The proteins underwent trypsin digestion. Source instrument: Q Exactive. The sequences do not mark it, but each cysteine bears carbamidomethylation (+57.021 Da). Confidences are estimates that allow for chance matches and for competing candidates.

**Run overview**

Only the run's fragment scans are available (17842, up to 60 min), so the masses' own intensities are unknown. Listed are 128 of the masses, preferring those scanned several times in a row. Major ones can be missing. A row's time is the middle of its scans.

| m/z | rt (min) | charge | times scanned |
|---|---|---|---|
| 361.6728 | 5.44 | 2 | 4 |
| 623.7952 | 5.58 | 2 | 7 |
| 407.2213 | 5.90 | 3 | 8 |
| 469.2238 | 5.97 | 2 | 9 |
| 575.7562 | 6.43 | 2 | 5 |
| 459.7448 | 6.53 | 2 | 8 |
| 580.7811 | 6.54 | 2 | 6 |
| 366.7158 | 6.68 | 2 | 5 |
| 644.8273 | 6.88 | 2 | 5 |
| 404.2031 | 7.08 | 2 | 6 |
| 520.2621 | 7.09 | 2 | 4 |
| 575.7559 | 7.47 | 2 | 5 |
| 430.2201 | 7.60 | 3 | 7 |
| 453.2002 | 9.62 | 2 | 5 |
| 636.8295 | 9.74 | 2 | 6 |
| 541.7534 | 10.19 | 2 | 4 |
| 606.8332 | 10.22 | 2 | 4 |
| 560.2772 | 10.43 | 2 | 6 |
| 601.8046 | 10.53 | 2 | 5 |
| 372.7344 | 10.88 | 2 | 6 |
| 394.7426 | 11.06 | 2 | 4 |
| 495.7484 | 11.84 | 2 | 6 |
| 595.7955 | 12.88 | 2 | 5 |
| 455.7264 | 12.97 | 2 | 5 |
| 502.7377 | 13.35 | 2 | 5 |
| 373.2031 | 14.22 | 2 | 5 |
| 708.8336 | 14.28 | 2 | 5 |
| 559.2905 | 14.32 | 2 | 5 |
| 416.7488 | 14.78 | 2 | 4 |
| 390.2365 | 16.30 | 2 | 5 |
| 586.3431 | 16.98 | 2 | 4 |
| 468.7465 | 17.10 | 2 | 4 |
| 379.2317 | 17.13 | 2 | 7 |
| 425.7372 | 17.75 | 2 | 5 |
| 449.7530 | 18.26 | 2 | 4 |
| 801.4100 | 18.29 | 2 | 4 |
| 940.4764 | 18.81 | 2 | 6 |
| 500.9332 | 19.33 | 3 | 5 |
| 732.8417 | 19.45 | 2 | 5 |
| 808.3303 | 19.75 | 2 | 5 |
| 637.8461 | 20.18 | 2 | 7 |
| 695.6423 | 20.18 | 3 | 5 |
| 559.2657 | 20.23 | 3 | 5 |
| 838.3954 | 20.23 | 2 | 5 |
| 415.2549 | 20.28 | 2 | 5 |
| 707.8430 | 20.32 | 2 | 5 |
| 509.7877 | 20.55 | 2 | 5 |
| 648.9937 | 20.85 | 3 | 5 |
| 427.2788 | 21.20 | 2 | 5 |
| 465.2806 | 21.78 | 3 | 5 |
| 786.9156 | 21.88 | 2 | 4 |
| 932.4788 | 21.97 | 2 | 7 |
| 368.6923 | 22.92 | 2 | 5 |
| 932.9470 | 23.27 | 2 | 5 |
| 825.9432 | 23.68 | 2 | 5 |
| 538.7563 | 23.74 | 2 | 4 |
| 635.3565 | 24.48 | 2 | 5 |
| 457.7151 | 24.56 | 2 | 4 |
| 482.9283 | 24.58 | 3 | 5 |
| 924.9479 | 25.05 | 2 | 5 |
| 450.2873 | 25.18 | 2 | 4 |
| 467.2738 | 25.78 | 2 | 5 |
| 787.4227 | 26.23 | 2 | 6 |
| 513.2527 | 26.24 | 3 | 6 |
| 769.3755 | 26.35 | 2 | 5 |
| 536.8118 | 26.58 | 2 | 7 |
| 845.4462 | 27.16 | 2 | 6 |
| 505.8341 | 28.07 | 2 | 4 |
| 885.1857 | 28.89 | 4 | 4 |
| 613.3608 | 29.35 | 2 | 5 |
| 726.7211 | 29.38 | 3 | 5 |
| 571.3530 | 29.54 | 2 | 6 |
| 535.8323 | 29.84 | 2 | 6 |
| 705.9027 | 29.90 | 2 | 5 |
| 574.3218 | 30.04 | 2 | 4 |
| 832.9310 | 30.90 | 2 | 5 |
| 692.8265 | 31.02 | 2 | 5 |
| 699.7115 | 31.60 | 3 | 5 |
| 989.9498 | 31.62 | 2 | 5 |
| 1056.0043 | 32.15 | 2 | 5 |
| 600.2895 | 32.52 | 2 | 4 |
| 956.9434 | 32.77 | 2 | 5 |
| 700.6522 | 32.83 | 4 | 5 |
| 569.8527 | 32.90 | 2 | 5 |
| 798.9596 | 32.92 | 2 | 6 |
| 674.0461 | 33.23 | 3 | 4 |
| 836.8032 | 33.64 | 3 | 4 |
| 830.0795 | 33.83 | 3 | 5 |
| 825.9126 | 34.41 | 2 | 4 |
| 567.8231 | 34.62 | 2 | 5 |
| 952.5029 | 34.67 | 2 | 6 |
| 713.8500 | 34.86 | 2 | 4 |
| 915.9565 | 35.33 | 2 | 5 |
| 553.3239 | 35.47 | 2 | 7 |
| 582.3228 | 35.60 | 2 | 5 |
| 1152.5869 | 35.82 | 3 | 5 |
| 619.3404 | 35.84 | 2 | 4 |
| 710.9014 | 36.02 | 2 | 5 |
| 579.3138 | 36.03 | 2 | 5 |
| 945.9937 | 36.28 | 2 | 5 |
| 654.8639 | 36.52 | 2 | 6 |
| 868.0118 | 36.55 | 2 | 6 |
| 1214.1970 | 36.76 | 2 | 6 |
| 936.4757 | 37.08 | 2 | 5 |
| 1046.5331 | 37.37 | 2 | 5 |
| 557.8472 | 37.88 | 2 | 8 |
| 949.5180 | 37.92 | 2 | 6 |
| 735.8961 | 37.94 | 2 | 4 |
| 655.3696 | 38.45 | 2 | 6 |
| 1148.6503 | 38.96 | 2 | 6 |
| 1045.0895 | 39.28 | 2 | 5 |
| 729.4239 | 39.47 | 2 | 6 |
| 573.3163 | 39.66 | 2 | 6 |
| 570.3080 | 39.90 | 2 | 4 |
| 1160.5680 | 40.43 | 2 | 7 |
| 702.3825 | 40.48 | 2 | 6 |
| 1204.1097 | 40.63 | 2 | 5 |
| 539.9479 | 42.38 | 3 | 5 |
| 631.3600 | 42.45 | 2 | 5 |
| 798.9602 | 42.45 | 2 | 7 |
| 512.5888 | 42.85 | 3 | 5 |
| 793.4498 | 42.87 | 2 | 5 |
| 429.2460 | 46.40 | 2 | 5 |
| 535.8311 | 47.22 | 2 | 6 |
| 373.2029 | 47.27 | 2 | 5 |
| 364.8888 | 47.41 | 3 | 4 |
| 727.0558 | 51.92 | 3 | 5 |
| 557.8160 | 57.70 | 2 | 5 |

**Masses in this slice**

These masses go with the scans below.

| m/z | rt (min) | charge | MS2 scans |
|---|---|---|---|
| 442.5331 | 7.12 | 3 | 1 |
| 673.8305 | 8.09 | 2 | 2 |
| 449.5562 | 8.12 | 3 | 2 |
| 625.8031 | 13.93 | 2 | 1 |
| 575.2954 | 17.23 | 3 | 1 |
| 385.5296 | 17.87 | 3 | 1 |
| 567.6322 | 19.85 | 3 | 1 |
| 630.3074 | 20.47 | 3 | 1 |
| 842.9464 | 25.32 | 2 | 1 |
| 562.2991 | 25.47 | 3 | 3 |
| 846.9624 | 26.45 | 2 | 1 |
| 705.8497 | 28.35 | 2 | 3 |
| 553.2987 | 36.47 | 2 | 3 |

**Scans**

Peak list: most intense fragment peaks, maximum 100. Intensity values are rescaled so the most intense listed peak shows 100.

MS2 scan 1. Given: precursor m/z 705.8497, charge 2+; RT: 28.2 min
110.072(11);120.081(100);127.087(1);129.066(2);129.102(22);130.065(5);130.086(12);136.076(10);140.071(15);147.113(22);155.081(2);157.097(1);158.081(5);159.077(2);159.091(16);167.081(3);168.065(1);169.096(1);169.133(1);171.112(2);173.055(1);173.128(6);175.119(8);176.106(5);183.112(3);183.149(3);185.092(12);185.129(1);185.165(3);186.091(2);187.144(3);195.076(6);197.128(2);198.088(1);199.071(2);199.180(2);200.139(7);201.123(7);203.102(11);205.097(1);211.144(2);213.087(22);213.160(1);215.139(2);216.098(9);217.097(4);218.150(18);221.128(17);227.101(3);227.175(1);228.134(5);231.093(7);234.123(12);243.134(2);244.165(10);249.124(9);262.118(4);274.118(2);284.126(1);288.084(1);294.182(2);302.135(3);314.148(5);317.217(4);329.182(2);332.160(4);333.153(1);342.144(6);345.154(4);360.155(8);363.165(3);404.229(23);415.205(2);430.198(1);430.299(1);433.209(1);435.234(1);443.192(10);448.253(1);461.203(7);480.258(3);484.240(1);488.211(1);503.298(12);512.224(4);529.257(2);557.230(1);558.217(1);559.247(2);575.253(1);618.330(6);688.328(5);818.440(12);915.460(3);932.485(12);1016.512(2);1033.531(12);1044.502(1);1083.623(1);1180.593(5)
Assigned peaks:
120.08 imm F
129.10 y1-H2O+
130.09 y1-NH3+
147.11 y1+
159.09 imm W
198.09 internal-TN-H2O
200.14 y2-H2O+
201.12 y2-NH3+
203.10 a2+
213.09 b2-H2O+
216.10 internal-TN
218.15 y2+
221.13 internal-TF-CO
228.13 internal-NL
249.12 internal-TF
284.13 internal-SDV-H2O
302.14 internal-SDV
329.18 internal-TNL
345.15 internal-FTN-H2O
360.16 b3-H2O+
363.17 internal-FTN
404.23 y3+
461.20 b4-H2O+
488.21 internal-SDVW
503.30 y4+
618.33 y5+
688.33 b6-H2O+
818.44 y7+
915.46 y8-NH3+
932.49 y8+
1016.51 y9-NH3+
1033.53 y9+
1180.59 y10+
Putative peptide: ETFTNLSDVWAK
Est. probability: 99%
Lower-ranked matches: none

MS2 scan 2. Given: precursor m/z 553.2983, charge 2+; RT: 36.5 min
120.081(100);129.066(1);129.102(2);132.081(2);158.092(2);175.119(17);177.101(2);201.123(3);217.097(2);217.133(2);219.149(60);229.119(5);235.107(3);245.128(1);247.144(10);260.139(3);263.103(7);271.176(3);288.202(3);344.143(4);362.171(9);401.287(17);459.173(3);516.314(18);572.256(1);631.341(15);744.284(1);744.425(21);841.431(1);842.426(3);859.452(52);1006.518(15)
Assigned peaks:
120.08 imm F
158.09 y1-NH3+
175.12 y1+
201.12 internal-DL-CO
219.15 a2+
229.12 internal-DL
235.11 internal-FD-CO
247.14 b2+
263.10 internal-FD
271.18 y2-NH3+
288.20 y2+
344.14 internal-DLD
362.17 b3+
401.29 y3+
459.17 internal-DLDD
516.31 y4+
631.34 y5+
744.43 y6+
842.43 y7-NH3+
859.45 y7+
1006.52 y8+
Putative peptide: VFDLDDLLR
Est. probability: 99%
Lower-ranked matches: none

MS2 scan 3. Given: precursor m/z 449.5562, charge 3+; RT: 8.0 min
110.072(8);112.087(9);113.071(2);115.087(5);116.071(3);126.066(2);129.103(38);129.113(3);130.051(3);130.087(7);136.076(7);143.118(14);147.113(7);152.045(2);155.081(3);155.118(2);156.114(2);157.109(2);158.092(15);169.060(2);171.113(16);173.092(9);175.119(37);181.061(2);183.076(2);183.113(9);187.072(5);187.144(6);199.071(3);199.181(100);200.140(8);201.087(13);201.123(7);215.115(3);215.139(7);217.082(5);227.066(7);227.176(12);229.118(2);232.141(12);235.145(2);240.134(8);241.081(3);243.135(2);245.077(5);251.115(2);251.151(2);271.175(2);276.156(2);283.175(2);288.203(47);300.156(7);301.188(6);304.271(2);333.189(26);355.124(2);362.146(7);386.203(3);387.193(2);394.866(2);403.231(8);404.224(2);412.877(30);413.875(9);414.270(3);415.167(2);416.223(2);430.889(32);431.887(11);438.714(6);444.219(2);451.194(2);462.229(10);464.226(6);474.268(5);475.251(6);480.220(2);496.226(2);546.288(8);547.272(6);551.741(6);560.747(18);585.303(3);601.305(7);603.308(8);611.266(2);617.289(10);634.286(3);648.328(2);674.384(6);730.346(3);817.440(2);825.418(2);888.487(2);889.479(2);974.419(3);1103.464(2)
Assigned peaks:
112.09 imm R-NH3
129.11 imm R
157.11 y1-H2O+
158.09 y1-NH3+
175.12 y1+
199.18 a2+
215.12 y2-NH3+
227.18 b2+
232.14 y2+
333.19 y3+
438.71 y7++
444.22 y4-H2O+
462.23 y4+
496.23 y8++
551.74 y9-H2O++
560.75 y9++
601.31 y5-NH3+
617.29 y10++
730.35 y6-NH3+
974.42 y8-NH3+
1103.46 y9-NH3+
Putative peptide: LIEDEERETGR
Est. probability: 99%
Lower-ranked matches: none

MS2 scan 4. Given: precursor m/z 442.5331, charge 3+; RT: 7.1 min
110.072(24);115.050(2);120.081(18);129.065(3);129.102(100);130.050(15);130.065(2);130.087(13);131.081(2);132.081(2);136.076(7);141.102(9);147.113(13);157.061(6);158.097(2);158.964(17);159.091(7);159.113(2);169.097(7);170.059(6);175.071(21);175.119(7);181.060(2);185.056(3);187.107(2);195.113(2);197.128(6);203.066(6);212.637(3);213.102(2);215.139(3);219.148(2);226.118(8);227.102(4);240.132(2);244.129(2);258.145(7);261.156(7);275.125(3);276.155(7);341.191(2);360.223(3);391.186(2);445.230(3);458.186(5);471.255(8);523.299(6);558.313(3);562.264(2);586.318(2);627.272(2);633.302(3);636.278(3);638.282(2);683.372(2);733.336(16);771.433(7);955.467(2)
Assigned peaks:
120.08 imm F
129.10 y1-H2O+
130.09 y1-NH3+
147.11 y1+
175.07 a2+
185.06 b2-H2O+
203.07 b2+
258.15 y2-H2O+
275.13 y5++
276.16 y2+
391.19 y3+
458.19 internal-PSSAD
562.26 y10++
636.28 y6+
733.34 y7+
Putative peptide: DSDFKPSSADEK
Est. probability: 95%
Lower-ranked matches: none

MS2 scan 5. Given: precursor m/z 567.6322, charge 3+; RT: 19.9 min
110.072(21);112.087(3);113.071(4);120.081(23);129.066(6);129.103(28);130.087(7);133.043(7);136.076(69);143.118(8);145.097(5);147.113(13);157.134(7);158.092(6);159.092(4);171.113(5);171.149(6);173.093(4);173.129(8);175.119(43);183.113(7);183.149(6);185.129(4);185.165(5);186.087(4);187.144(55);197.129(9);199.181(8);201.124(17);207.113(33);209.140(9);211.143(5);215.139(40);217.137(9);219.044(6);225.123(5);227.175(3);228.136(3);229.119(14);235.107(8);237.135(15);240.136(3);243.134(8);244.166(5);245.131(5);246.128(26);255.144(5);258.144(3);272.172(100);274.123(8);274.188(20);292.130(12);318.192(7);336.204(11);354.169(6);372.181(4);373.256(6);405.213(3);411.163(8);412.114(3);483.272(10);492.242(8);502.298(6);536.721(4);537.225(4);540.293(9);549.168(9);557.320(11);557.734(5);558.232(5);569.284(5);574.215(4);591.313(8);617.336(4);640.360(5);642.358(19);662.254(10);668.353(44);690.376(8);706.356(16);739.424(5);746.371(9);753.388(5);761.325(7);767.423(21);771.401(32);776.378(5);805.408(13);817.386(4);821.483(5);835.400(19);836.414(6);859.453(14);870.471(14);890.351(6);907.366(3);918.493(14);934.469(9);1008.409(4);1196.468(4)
Assigned peaks:
110.07 imm H
112.09 imm R-NH3
120.08 imm F
158.09 y1-NH3+
175.12 y1+
209.14 a2+
237.14 b2+
274.19 y2+
318.19 b3-H2O+
336.20 b3+
373.26 y3+
483.27 b4+
540.29 b5+
640.36 a6+
668.35 b6+
739.42 a7+
767.42 b7+
870.47 y8-CH4SO+
934.47 y8+
Putative peptide: HVVFGQVIEGM(ox)DVVR
Est. probability: 99%
Lower-ranked matches: none

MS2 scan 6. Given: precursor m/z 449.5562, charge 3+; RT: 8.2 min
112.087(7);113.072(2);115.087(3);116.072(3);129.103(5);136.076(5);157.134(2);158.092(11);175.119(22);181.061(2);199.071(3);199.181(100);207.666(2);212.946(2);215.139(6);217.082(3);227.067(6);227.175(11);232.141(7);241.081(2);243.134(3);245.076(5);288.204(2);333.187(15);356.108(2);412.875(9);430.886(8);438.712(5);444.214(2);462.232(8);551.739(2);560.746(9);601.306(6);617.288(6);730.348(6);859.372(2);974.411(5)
Same precursor as scan 3 and at about the same time. The peaks in common include that scan's b2+, y1+, y2+, y3+, y4+, y7++, y9++ and y10++.
Assigned peaks:
112.09 imm R-NH3
158.09 y1-NH3+
175.12 y1+
199.18 a2+
215.14 internal-IE-CO
217.08 internal-ED-CO
227.07 internal-ED-H2O
227.18 b2+
232.14 y2+
243.13 internal-IE
245.08 internal-ED
333.19 y3+
438.71 y7++
444.21 y4-H2O+
462.23 y4+
551.74 y9-H2O++
560.75 y9++
601.31 y5-NH3+
617.29 y10++
730.35 y6-NH3+
974.41 y8-NH3+
Putative peptide: LIEDEERETGR
Est. probability: 99%
Lower-ranked matches: none

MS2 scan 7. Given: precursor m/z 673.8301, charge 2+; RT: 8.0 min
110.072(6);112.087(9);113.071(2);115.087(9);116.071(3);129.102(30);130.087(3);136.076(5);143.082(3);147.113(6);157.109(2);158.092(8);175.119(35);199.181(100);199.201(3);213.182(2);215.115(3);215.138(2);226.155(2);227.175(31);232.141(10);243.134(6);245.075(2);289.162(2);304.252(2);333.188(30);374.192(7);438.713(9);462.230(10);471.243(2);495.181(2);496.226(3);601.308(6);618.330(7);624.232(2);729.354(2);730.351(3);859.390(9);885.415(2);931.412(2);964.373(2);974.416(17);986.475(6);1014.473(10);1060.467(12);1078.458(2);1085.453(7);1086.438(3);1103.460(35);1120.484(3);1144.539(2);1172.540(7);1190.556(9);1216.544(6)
Same neutral mass as scan 3, in a different charge state and at about the same time. Shared peaks include that scan's b2+, y1+, y2+, y3+, y4+, y7++ and y8++.
Assigned peaks:
112.09 imm R-NH3
157.11 y1-H2O+
158.09 y1-NH3+
175.12 y1+
199.18 a2+
215.12 y2-NH3+
215.14 internal-IE-CO
227.18 b2+
232.14 y2+
243.13 internal-IE
245.08 internal-ED
333.19 y3+
374.19 y6++
438.71 y7++
462.23 y4+
471.24 b4+
496.23 y8++
601.31 y5-NH3+
618.33 y5+
730.35 y6-NH3+
859.39 y7-NH3+
974.42 y8-NH3+
986.48 a8+
1014.47 b8+
1103.46 y9-NH3+
1120.48 y9+
1172.54 b10+
1216.54 y10-NH3+
Putative peptide: LIEDEERETGR
Est. probability: 99%
Lower-ranked matches: none

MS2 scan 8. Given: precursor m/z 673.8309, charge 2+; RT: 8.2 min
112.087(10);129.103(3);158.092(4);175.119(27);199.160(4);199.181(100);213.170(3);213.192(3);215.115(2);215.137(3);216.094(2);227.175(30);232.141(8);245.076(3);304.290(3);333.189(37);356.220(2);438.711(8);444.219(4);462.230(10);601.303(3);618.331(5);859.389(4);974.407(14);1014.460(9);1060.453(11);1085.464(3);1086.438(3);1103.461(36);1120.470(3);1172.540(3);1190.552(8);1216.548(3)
Same neutral mass as scan 3, in a different charge state and at about the same time. The peaks in common include scan 3's b2+, y1+, y2+, y3+, y4+ and y7++.
Assigned peaks:
112.09 imm R-NH3
158.09 y1-NH3+
175.12 y1+
199.18 a2+
215.12 y2-NH3+
227.18 b2+
232.14 y2+
245.08 internal-ED
333.19 y3+
356.22 b3+
438.71 y7++
444.22 y4-H2O+
462.23 y4+
601.30 y5-NH3+
618.33 y5+
859.39 y7-NH3+
974.41 y8-NH3+
1014.46 b8+
1103.46 y9-NH3+
1120.47 y9+
1172.54 b10+
1216.55 y10-NH3+
Putative peptide: LIEDEERETGR
Est. probability: 99%
Lower-ranked matches: none

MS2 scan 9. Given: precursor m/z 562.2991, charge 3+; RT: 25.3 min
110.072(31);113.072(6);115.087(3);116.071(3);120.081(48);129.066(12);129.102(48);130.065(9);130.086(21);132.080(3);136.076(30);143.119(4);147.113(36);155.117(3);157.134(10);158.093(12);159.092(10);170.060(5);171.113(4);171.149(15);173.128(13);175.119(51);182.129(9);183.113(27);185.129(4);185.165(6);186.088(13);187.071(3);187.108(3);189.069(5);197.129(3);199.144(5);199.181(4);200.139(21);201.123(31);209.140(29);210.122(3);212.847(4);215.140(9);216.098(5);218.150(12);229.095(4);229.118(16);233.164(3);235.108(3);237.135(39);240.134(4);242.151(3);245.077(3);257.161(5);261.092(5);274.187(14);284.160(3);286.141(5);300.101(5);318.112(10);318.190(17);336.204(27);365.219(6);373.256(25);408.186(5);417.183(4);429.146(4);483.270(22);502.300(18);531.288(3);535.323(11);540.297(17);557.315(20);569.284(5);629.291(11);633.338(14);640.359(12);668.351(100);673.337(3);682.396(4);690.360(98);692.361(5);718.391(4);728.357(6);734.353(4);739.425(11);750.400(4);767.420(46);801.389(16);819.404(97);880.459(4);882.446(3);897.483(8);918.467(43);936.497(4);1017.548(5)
Against scan 5, the neutral mass is about 16.00 Da lighter. Shared peaks include scan 5's b3+, b4+, b5+, b6+, b7+, y1+, y2+ and y3+. Shifted by that mass: scan 5's y8+ to 918.47.
Assigned peaks:
110.07 imm H
120.08 imm F
158.09 y1-NH3+
175.12 y1+
209.14 a2+
237.14 b2+
257.16 y2-NH3+
274.19 y2+
300.10 internal-EGM-H2O
318.11 internal-EGM
318.19 b3-H2O+
336.20 b3+
373.26 y3+
483.27 b4+
540.30 b5+
640.36 a6+
668.35 b6+
739.43 a7+
750.40 b7-NH3+
767.42 b7+
918.47 y8+
1017.55 y9+
Putative peptide: HVVFGQVIEGMDVVR
Est. probability: 99%
Lower-ranked matches: none

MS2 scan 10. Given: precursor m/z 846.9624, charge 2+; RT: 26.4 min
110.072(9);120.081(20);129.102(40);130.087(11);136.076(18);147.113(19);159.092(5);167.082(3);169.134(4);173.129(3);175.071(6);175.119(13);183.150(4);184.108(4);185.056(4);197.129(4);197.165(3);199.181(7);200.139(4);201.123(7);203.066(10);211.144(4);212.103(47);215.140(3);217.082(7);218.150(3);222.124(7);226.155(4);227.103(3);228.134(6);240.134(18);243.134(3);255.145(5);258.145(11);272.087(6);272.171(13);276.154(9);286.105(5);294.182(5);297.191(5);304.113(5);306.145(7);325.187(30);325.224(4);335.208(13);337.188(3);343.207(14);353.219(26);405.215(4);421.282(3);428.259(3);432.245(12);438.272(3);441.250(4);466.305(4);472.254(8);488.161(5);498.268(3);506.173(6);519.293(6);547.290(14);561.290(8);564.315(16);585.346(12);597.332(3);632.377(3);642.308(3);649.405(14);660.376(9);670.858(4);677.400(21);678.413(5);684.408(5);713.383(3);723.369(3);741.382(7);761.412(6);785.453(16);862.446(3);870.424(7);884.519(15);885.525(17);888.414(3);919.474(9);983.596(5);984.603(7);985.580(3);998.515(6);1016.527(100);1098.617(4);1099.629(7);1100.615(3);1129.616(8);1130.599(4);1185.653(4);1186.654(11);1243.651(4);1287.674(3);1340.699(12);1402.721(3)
Assigned peaks:
129.10 y1-H2O+
130.09 y1-NH3+
147.11 y1+
222.12 b2-H2O+
240.13 b2+
258.15 y2-H2O+
276.15 y2+
325.19 internal-LPN
325.22 a3+
335.21 b3-H2O+
353.22 b3+
432.25 y4+
438.27 internal-LPNL
547.29 b5-NH3+
561.29 y5+
564.32 b5+
649.41 a6+
660.38 b6-NH3+
670.86 y13++
677.40 b6+
761.41 y7+
862.45 y8+
919.47 y9+
998.52 y10-H2O+
1016.53 y10+
1129.62 y11+
1243.65 y12+
1340.70 y13+
Putative peptide: (pyro)-QKLPNLPGTSIEGVEK
Est. probability: 99%
Lower-ranked matches: none

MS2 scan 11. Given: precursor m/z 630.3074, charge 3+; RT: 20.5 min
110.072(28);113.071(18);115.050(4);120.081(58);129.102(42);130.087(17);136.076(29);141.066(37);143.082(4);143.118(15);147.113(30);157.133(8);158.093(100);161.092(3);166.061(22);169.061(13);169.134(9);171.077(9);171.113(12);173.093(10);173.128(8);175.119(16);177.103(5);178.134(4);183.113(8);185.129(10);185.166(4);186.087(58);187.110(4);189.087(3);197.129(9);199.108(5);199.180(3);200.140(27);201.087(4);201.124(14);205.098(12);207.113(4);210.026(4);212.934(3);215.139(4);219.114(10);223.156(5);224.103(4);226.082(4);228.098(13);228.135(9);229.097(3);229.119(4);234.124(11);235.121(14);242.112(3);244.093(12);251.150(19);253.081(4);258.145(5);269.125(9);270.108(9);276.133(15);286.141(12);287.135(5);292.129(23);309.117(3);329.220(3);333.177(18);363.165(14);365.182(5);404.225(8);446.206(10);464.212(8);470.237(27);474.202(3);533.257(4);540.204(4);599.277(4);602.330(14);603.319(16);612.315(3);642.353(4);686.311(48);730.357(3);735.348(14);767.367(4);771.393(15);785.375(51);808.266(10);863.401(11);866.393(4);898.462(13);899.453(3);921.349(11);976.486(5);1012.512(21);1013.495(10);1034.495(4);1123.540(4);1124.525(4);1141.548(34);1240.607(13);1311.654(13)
Assigned peaks:
110.07 imm H
120.08 imm F
129.10 y1-H2O+
130.09 y1-NH3+
143.12 internal-AV-CO
147.11 y1+
158.09 a2+
161.09 internal-TS-CO
169.06 b2-NH3+
171.08 internal-TS-H2O
171.11 internal-AV
173.09 internal-AT
177.10 internal-GF-CO
186.09 b2+
187.11 internal-VS
189.09 internal-TS
200.14 internal-NI-CO
201.12 internal-VE-CO
205.10 internal-GF
219.11 internal-FA
226.08 internal-EN-H2O
228.14 internal-NI
229.12 internal-VE
244.09 internal-EN
258.15 y2-H2O+
269.13 b3-H2O+
270.11 b3-NH3+
276.13 internal-GFA
287.14 b3+
292.13 internal-SGF
333.18 y3+
363.17 internal-SGFA
470.24 y4+
599.28 y5+
686.31 y6+
730.36 b8-H2O+
767.37 y7-H2O+
785.38 y7+
898.46 y8+
1012.51 y9+
1123.54 y10-H2O+
1124.53 y10-NH3+
1141.55 y10+
1240.61 y11+
1311.65 y12+
Putative peptide: NATSGFAVENIVSEHGEK
Est. probability: 99%
Lower-ranked matches: none

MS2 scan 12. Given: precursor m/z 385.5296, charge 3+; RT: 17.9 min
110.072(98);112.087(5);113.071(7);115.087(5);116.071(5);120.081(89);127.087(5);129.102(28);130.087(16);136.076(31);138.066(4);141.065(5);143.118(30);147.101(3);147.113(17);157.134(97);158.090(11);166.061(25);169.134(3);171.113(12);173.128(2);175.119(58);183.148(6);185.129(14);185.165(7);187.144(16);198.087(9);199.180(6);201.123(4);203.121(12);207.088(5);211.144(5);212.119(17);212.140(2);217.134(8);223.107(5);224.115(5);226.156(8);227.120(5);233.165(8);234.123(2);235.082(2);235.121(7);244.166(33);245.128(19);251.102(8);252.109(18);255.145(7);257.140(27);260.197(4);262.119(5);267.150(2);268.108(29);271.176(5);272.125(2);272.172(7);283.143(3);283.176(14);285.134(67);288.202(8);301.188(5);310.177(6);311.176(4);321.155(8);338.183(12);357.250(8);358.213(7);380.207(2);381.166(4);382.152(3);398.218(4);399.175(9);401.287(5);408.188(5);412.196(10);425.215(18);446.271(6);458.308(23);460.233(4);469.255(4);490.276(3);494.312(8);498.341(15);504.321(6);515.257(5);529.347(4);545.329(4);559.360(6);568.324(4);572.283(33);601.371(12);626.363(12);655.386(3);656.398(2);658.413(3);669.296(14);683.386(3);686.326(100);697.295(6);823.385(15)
Assigned peaks:
110.07 imm H
112.09 imm R-NH3
120.08 imm F
136.08 imm Y
157.13 a2+
158.09 y1-NH3+
175.12 y1+
185.13 b2+
223.11 internal-SY-CO
224.12 internal-HN-CO
234.12 internal-NF-CO
251.10 internal-SY
252.11 internal-HN
257.14 internal-FH-CO
262.12 internal-NF
285.13 internal-FH
321.16 y2-NH3+
338.18 y2+
398.22 internal-LFH
399.18 internal-FHN
408.19 y3-NH3+
412.20 y6++
425.22 y3+
469.26 b4+
572.28 y4+
669.30 y5-NH3+
686.33 y5+
823.39 y6+
Putative peptide: ALFHNFSYR
Est. probability: 99%
Lower-ranked matches: none

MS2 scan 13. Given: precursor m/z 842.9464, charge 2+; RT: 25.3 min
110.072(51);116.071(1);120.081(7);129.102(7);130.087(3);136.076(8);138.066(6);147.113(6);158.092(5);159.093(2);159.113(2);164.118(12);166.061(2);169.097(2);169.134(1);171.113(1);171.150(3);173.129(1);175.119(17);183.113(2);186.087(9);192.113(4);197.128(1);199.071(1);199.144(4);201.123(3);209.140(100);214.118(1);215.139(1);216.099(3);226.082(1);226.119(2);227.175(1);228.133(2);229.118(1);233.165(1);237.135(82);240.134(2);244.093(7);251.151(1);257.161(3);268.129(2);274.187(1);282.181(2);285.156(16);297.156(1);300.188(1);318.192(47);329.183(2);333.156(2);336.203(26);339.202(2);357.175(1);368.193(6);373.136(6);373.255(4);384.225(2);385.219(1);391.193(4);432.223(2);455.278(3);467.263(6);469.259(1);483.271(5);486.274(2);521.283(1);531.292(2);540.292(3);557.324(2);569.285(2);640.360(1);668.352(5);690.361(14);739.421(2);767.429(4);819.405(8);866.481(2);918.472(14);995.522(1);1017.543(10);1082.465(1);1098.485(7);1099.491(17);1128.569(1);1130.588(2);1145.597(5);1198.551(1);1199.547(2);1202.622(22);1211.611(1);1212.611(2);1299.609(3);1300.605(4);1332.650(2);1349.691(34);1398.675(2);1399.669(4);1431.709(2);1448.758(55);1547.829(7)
The same neutral mass as scan 9, in a different charge state and at about the same time. Shared peaks include that scan's b4+, b5+, b6+, y1+, y2+, y3+, y8+ and y9+.
Assigned peaks:
110.07 imm H
120.08 imm F
158.09 y1-NH3+
171.15 internal-VV-CO
175.12 y1+
186.09 internal-GQ
199.14 internal-VV
209.14 a2+
228.13 internal-QV
237.14 b2+
257.16 y2-NH3+
274.19 y2+
285.16 internal-GQV
318.19 b3-H2O+
333.16 internal-FGQ
336.20 b3+
373.26 y3+
432.22 internal-VFGQ
455.28 a4+
483.27 b4+
540.29 b5+
640.36 a6+
668.35 b6+
918.47 y8+
1017.54 y9+
1128.57 y10-NH3+
1145.60 y10+
1202.62 y11+
1349.69 y12+
1448.76 y13+
1547.83 y14+
Putative peptide: HVVFGQVIEGMDVVR
Est. probability: 99%
Lower-ranked matches: none

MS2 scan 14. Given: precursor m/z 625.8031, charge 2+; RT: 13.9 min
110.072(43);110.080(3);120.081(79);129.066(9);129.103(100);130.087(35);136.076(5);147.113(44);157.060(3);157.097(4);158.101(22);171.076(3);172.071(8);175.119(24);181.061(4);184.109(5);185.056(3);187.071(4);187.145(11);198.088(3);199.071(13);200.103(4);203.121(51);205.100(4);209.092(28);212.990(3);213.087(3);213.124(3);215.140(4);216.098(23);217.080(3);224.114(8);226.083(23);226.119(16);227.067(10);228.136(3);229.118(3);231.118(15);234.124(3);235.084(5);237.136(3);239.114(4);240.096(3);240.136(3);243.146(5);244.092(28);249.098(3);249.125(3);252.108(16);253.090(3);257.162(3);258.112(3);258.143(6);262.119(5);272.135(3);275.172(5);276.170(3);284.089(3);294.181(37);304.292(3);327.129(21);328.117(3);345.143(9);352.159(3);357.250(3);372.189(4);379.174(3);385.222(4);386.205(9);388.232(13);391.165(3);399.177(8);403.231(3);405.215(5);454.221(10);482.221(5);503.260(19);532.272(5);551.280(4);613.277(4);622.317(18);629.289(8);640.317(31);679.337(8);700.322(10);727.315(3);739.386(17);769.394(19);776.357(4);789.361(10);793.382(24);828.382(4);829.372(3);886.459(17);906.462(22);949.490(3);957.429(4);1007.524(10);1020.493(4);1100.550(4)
Assigned peaks:
120.08 imm F
129.10 y1-H2O+
130.09 y1-NH3+
147.11 y1+
216.10 a2+
226.08 b2-H2O+
227.07 b2-NH3+
244.09 b2+
257.16 y2-H2O+
258.14 y2-NH3+
275.17 y2+
327.13 b3-H2O+
328.12 b3-NH3+
345.14 b3+
385.22 y3-H2O+
386.21 y3-NH3+
403.23 y3+
532.27 y4+
679.34 y5+
776.36 y6-NH3+
793.38 y6+
906.46 y7+
1007.52 y8+
Putative peptide: NETINFEQQK
Est. probability: 99%
Lower-ranked matches: none

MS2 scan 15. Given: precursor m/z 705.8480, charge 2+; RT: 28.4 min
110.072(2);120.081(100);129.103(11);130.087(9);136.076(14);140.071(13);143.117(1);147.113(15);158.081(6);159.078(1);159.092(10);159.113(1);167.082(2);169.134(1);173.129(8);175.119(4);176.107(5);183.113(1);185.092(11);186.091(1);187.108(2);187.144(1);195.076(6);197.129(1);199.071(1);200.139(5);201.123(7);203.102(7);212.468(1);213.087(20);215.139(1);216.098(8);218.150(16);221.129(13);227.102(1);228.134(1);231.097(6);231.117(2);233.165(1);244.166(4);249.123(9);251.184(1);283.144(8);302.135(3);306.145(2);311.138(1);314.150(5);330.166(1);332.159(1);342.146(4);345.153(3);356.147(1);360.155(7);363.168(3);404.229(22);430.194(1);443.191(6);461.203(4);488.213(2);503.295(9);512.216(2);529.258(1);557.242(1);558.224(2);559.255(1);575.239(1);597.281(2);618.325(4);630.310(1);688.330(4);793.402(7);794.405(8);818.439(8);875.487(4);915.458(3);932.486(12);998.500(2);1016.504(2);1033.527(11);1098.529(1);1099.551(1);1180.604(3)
The same precursor as scan 1 and at about the same time. Shared peaks include scan 1's y2+, y3+, y4+, y5+, y7+, y8+, y9+ and y10+.
Assigned peaks:
120.08 imm F
129.10 y1-H2O+
130.09 y1-NH3+
147.11 y1+
159.09 imm W
200.14 y2-H2O+
201.12 y2-NH3+
203.10 a2+
213.09 b2-H2O+
216.10 internal-TN
218.15 y2+
221.13 internal-TF-CO
228.13 internal-NL
231.10 b2+
249.12 internal-TF
302.14 internal-SDV
345.15 internal-FTN-H2O
360.16 b3-H2O+
363.17 internal-FTN
404.23 y3+
430.19 internal-NLSD
461.20 b4-H2O+
488.21 internal-SDVW
503.30 y4+
575.24 b5-H2O+
618.33 y5+
688.33 b6-H2O+
818.44 y7+
915.46 y8-NH3+
932.49 y8+
1016.50 y9-NH3+
1033.53 y9+
1180.60 y10+
Putative peptide: ETFTNLSDVWAK
Est. probability: 99%
Lower-ranked matches: none

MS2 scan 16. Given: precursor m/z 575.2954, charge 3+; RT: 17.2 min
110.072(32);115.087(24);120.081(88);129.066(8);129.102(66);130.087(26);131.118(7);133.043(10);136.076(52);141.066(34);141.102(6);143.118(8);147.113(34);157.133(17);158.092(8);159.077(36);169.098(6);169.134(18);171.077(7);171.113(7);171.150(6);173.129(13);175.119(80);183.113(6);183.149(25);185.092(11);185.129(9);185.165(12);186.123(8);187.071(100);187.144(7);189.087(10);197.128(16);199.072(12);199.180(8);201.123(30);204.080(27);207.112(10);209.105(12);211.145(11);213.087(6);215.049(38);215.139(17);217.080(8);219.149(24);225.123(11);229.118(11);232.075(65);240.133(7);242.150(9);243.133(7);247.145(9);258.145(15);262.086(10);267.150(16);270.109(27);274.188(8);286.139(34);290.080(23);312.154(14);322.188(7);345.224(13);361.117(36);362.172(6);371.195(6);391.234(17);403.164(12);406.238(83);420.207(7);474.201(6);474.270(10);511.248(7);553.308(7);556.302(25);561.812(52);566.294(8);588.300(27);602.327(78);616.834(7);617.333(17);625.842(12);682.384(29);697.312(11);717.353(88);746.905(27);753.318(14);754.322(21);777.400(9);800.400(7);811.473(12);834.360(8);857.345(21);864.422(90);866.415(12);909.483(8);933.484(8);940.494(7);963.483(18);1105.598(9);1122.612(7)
Assigned peaks:
110.07 imm H
120.08 imm F
133.04 imm C(cam)
158.09 y1-NH3+
175.12 y1+
204.08 a2+
232.08 b2+
312.15 internal-PVD
322.19 y2+
361.12 b3+
371.20 internal-ELQ
403.16 internal-CEL
406.24 y6++
474.20 b4+
556.30 y4+
561.81 y9++
616.83 y10-H2O++
617.33 y10-NH3++
625.84 y10++
682.38 y11++
746.91 y12++
811.47 y6+
1105.60 y9-NH3+
1122.61 y9+
Putative peptide: ACELQPVDVRPHFR
Est. probability: 99%
Lower-ranked matches: none
Looks chimeric with: GEVFDGAEAVR/2 at m/z 575.28, with b2+ 187.07, y2+ 274.19, b3+ 286.14, y3+ 345.22, y4+ 474.27, y6+ 602.33, y7+ 717.35, y8+ 864.42

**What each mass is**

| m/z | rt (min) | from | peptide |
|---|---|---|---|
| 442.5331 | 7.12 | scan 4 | DSDFKPSSADEK |
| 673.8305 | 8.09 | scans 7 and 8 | LIEDEERETGR |
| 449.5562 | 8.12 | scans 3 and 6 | LIEDEERETGR |
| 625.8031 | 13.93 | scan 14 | NETINFEQQK |
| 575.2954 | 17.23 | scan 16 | ACELQPVDVRPHFR |
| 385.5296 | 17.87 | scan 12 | ALFHNFSYR |
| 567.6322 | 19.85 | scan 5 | HVVFGQVIEGM(ox)DVVR |
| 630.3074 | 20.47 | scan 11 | NATSGFAVENIVSEHGEK |
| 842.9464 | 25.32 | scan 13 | HVVFGQVIEGMDVVR |
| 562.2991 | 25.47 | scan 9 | HVVFGQVIEGMDVVR |
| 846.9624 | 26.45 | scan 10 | (pyro)-QKLPNLPGTSIEGVEK |
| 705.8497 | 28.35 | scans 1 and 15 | ETFTNLSDVWAK |
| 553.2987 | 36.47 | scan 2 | VFDLDDLLR |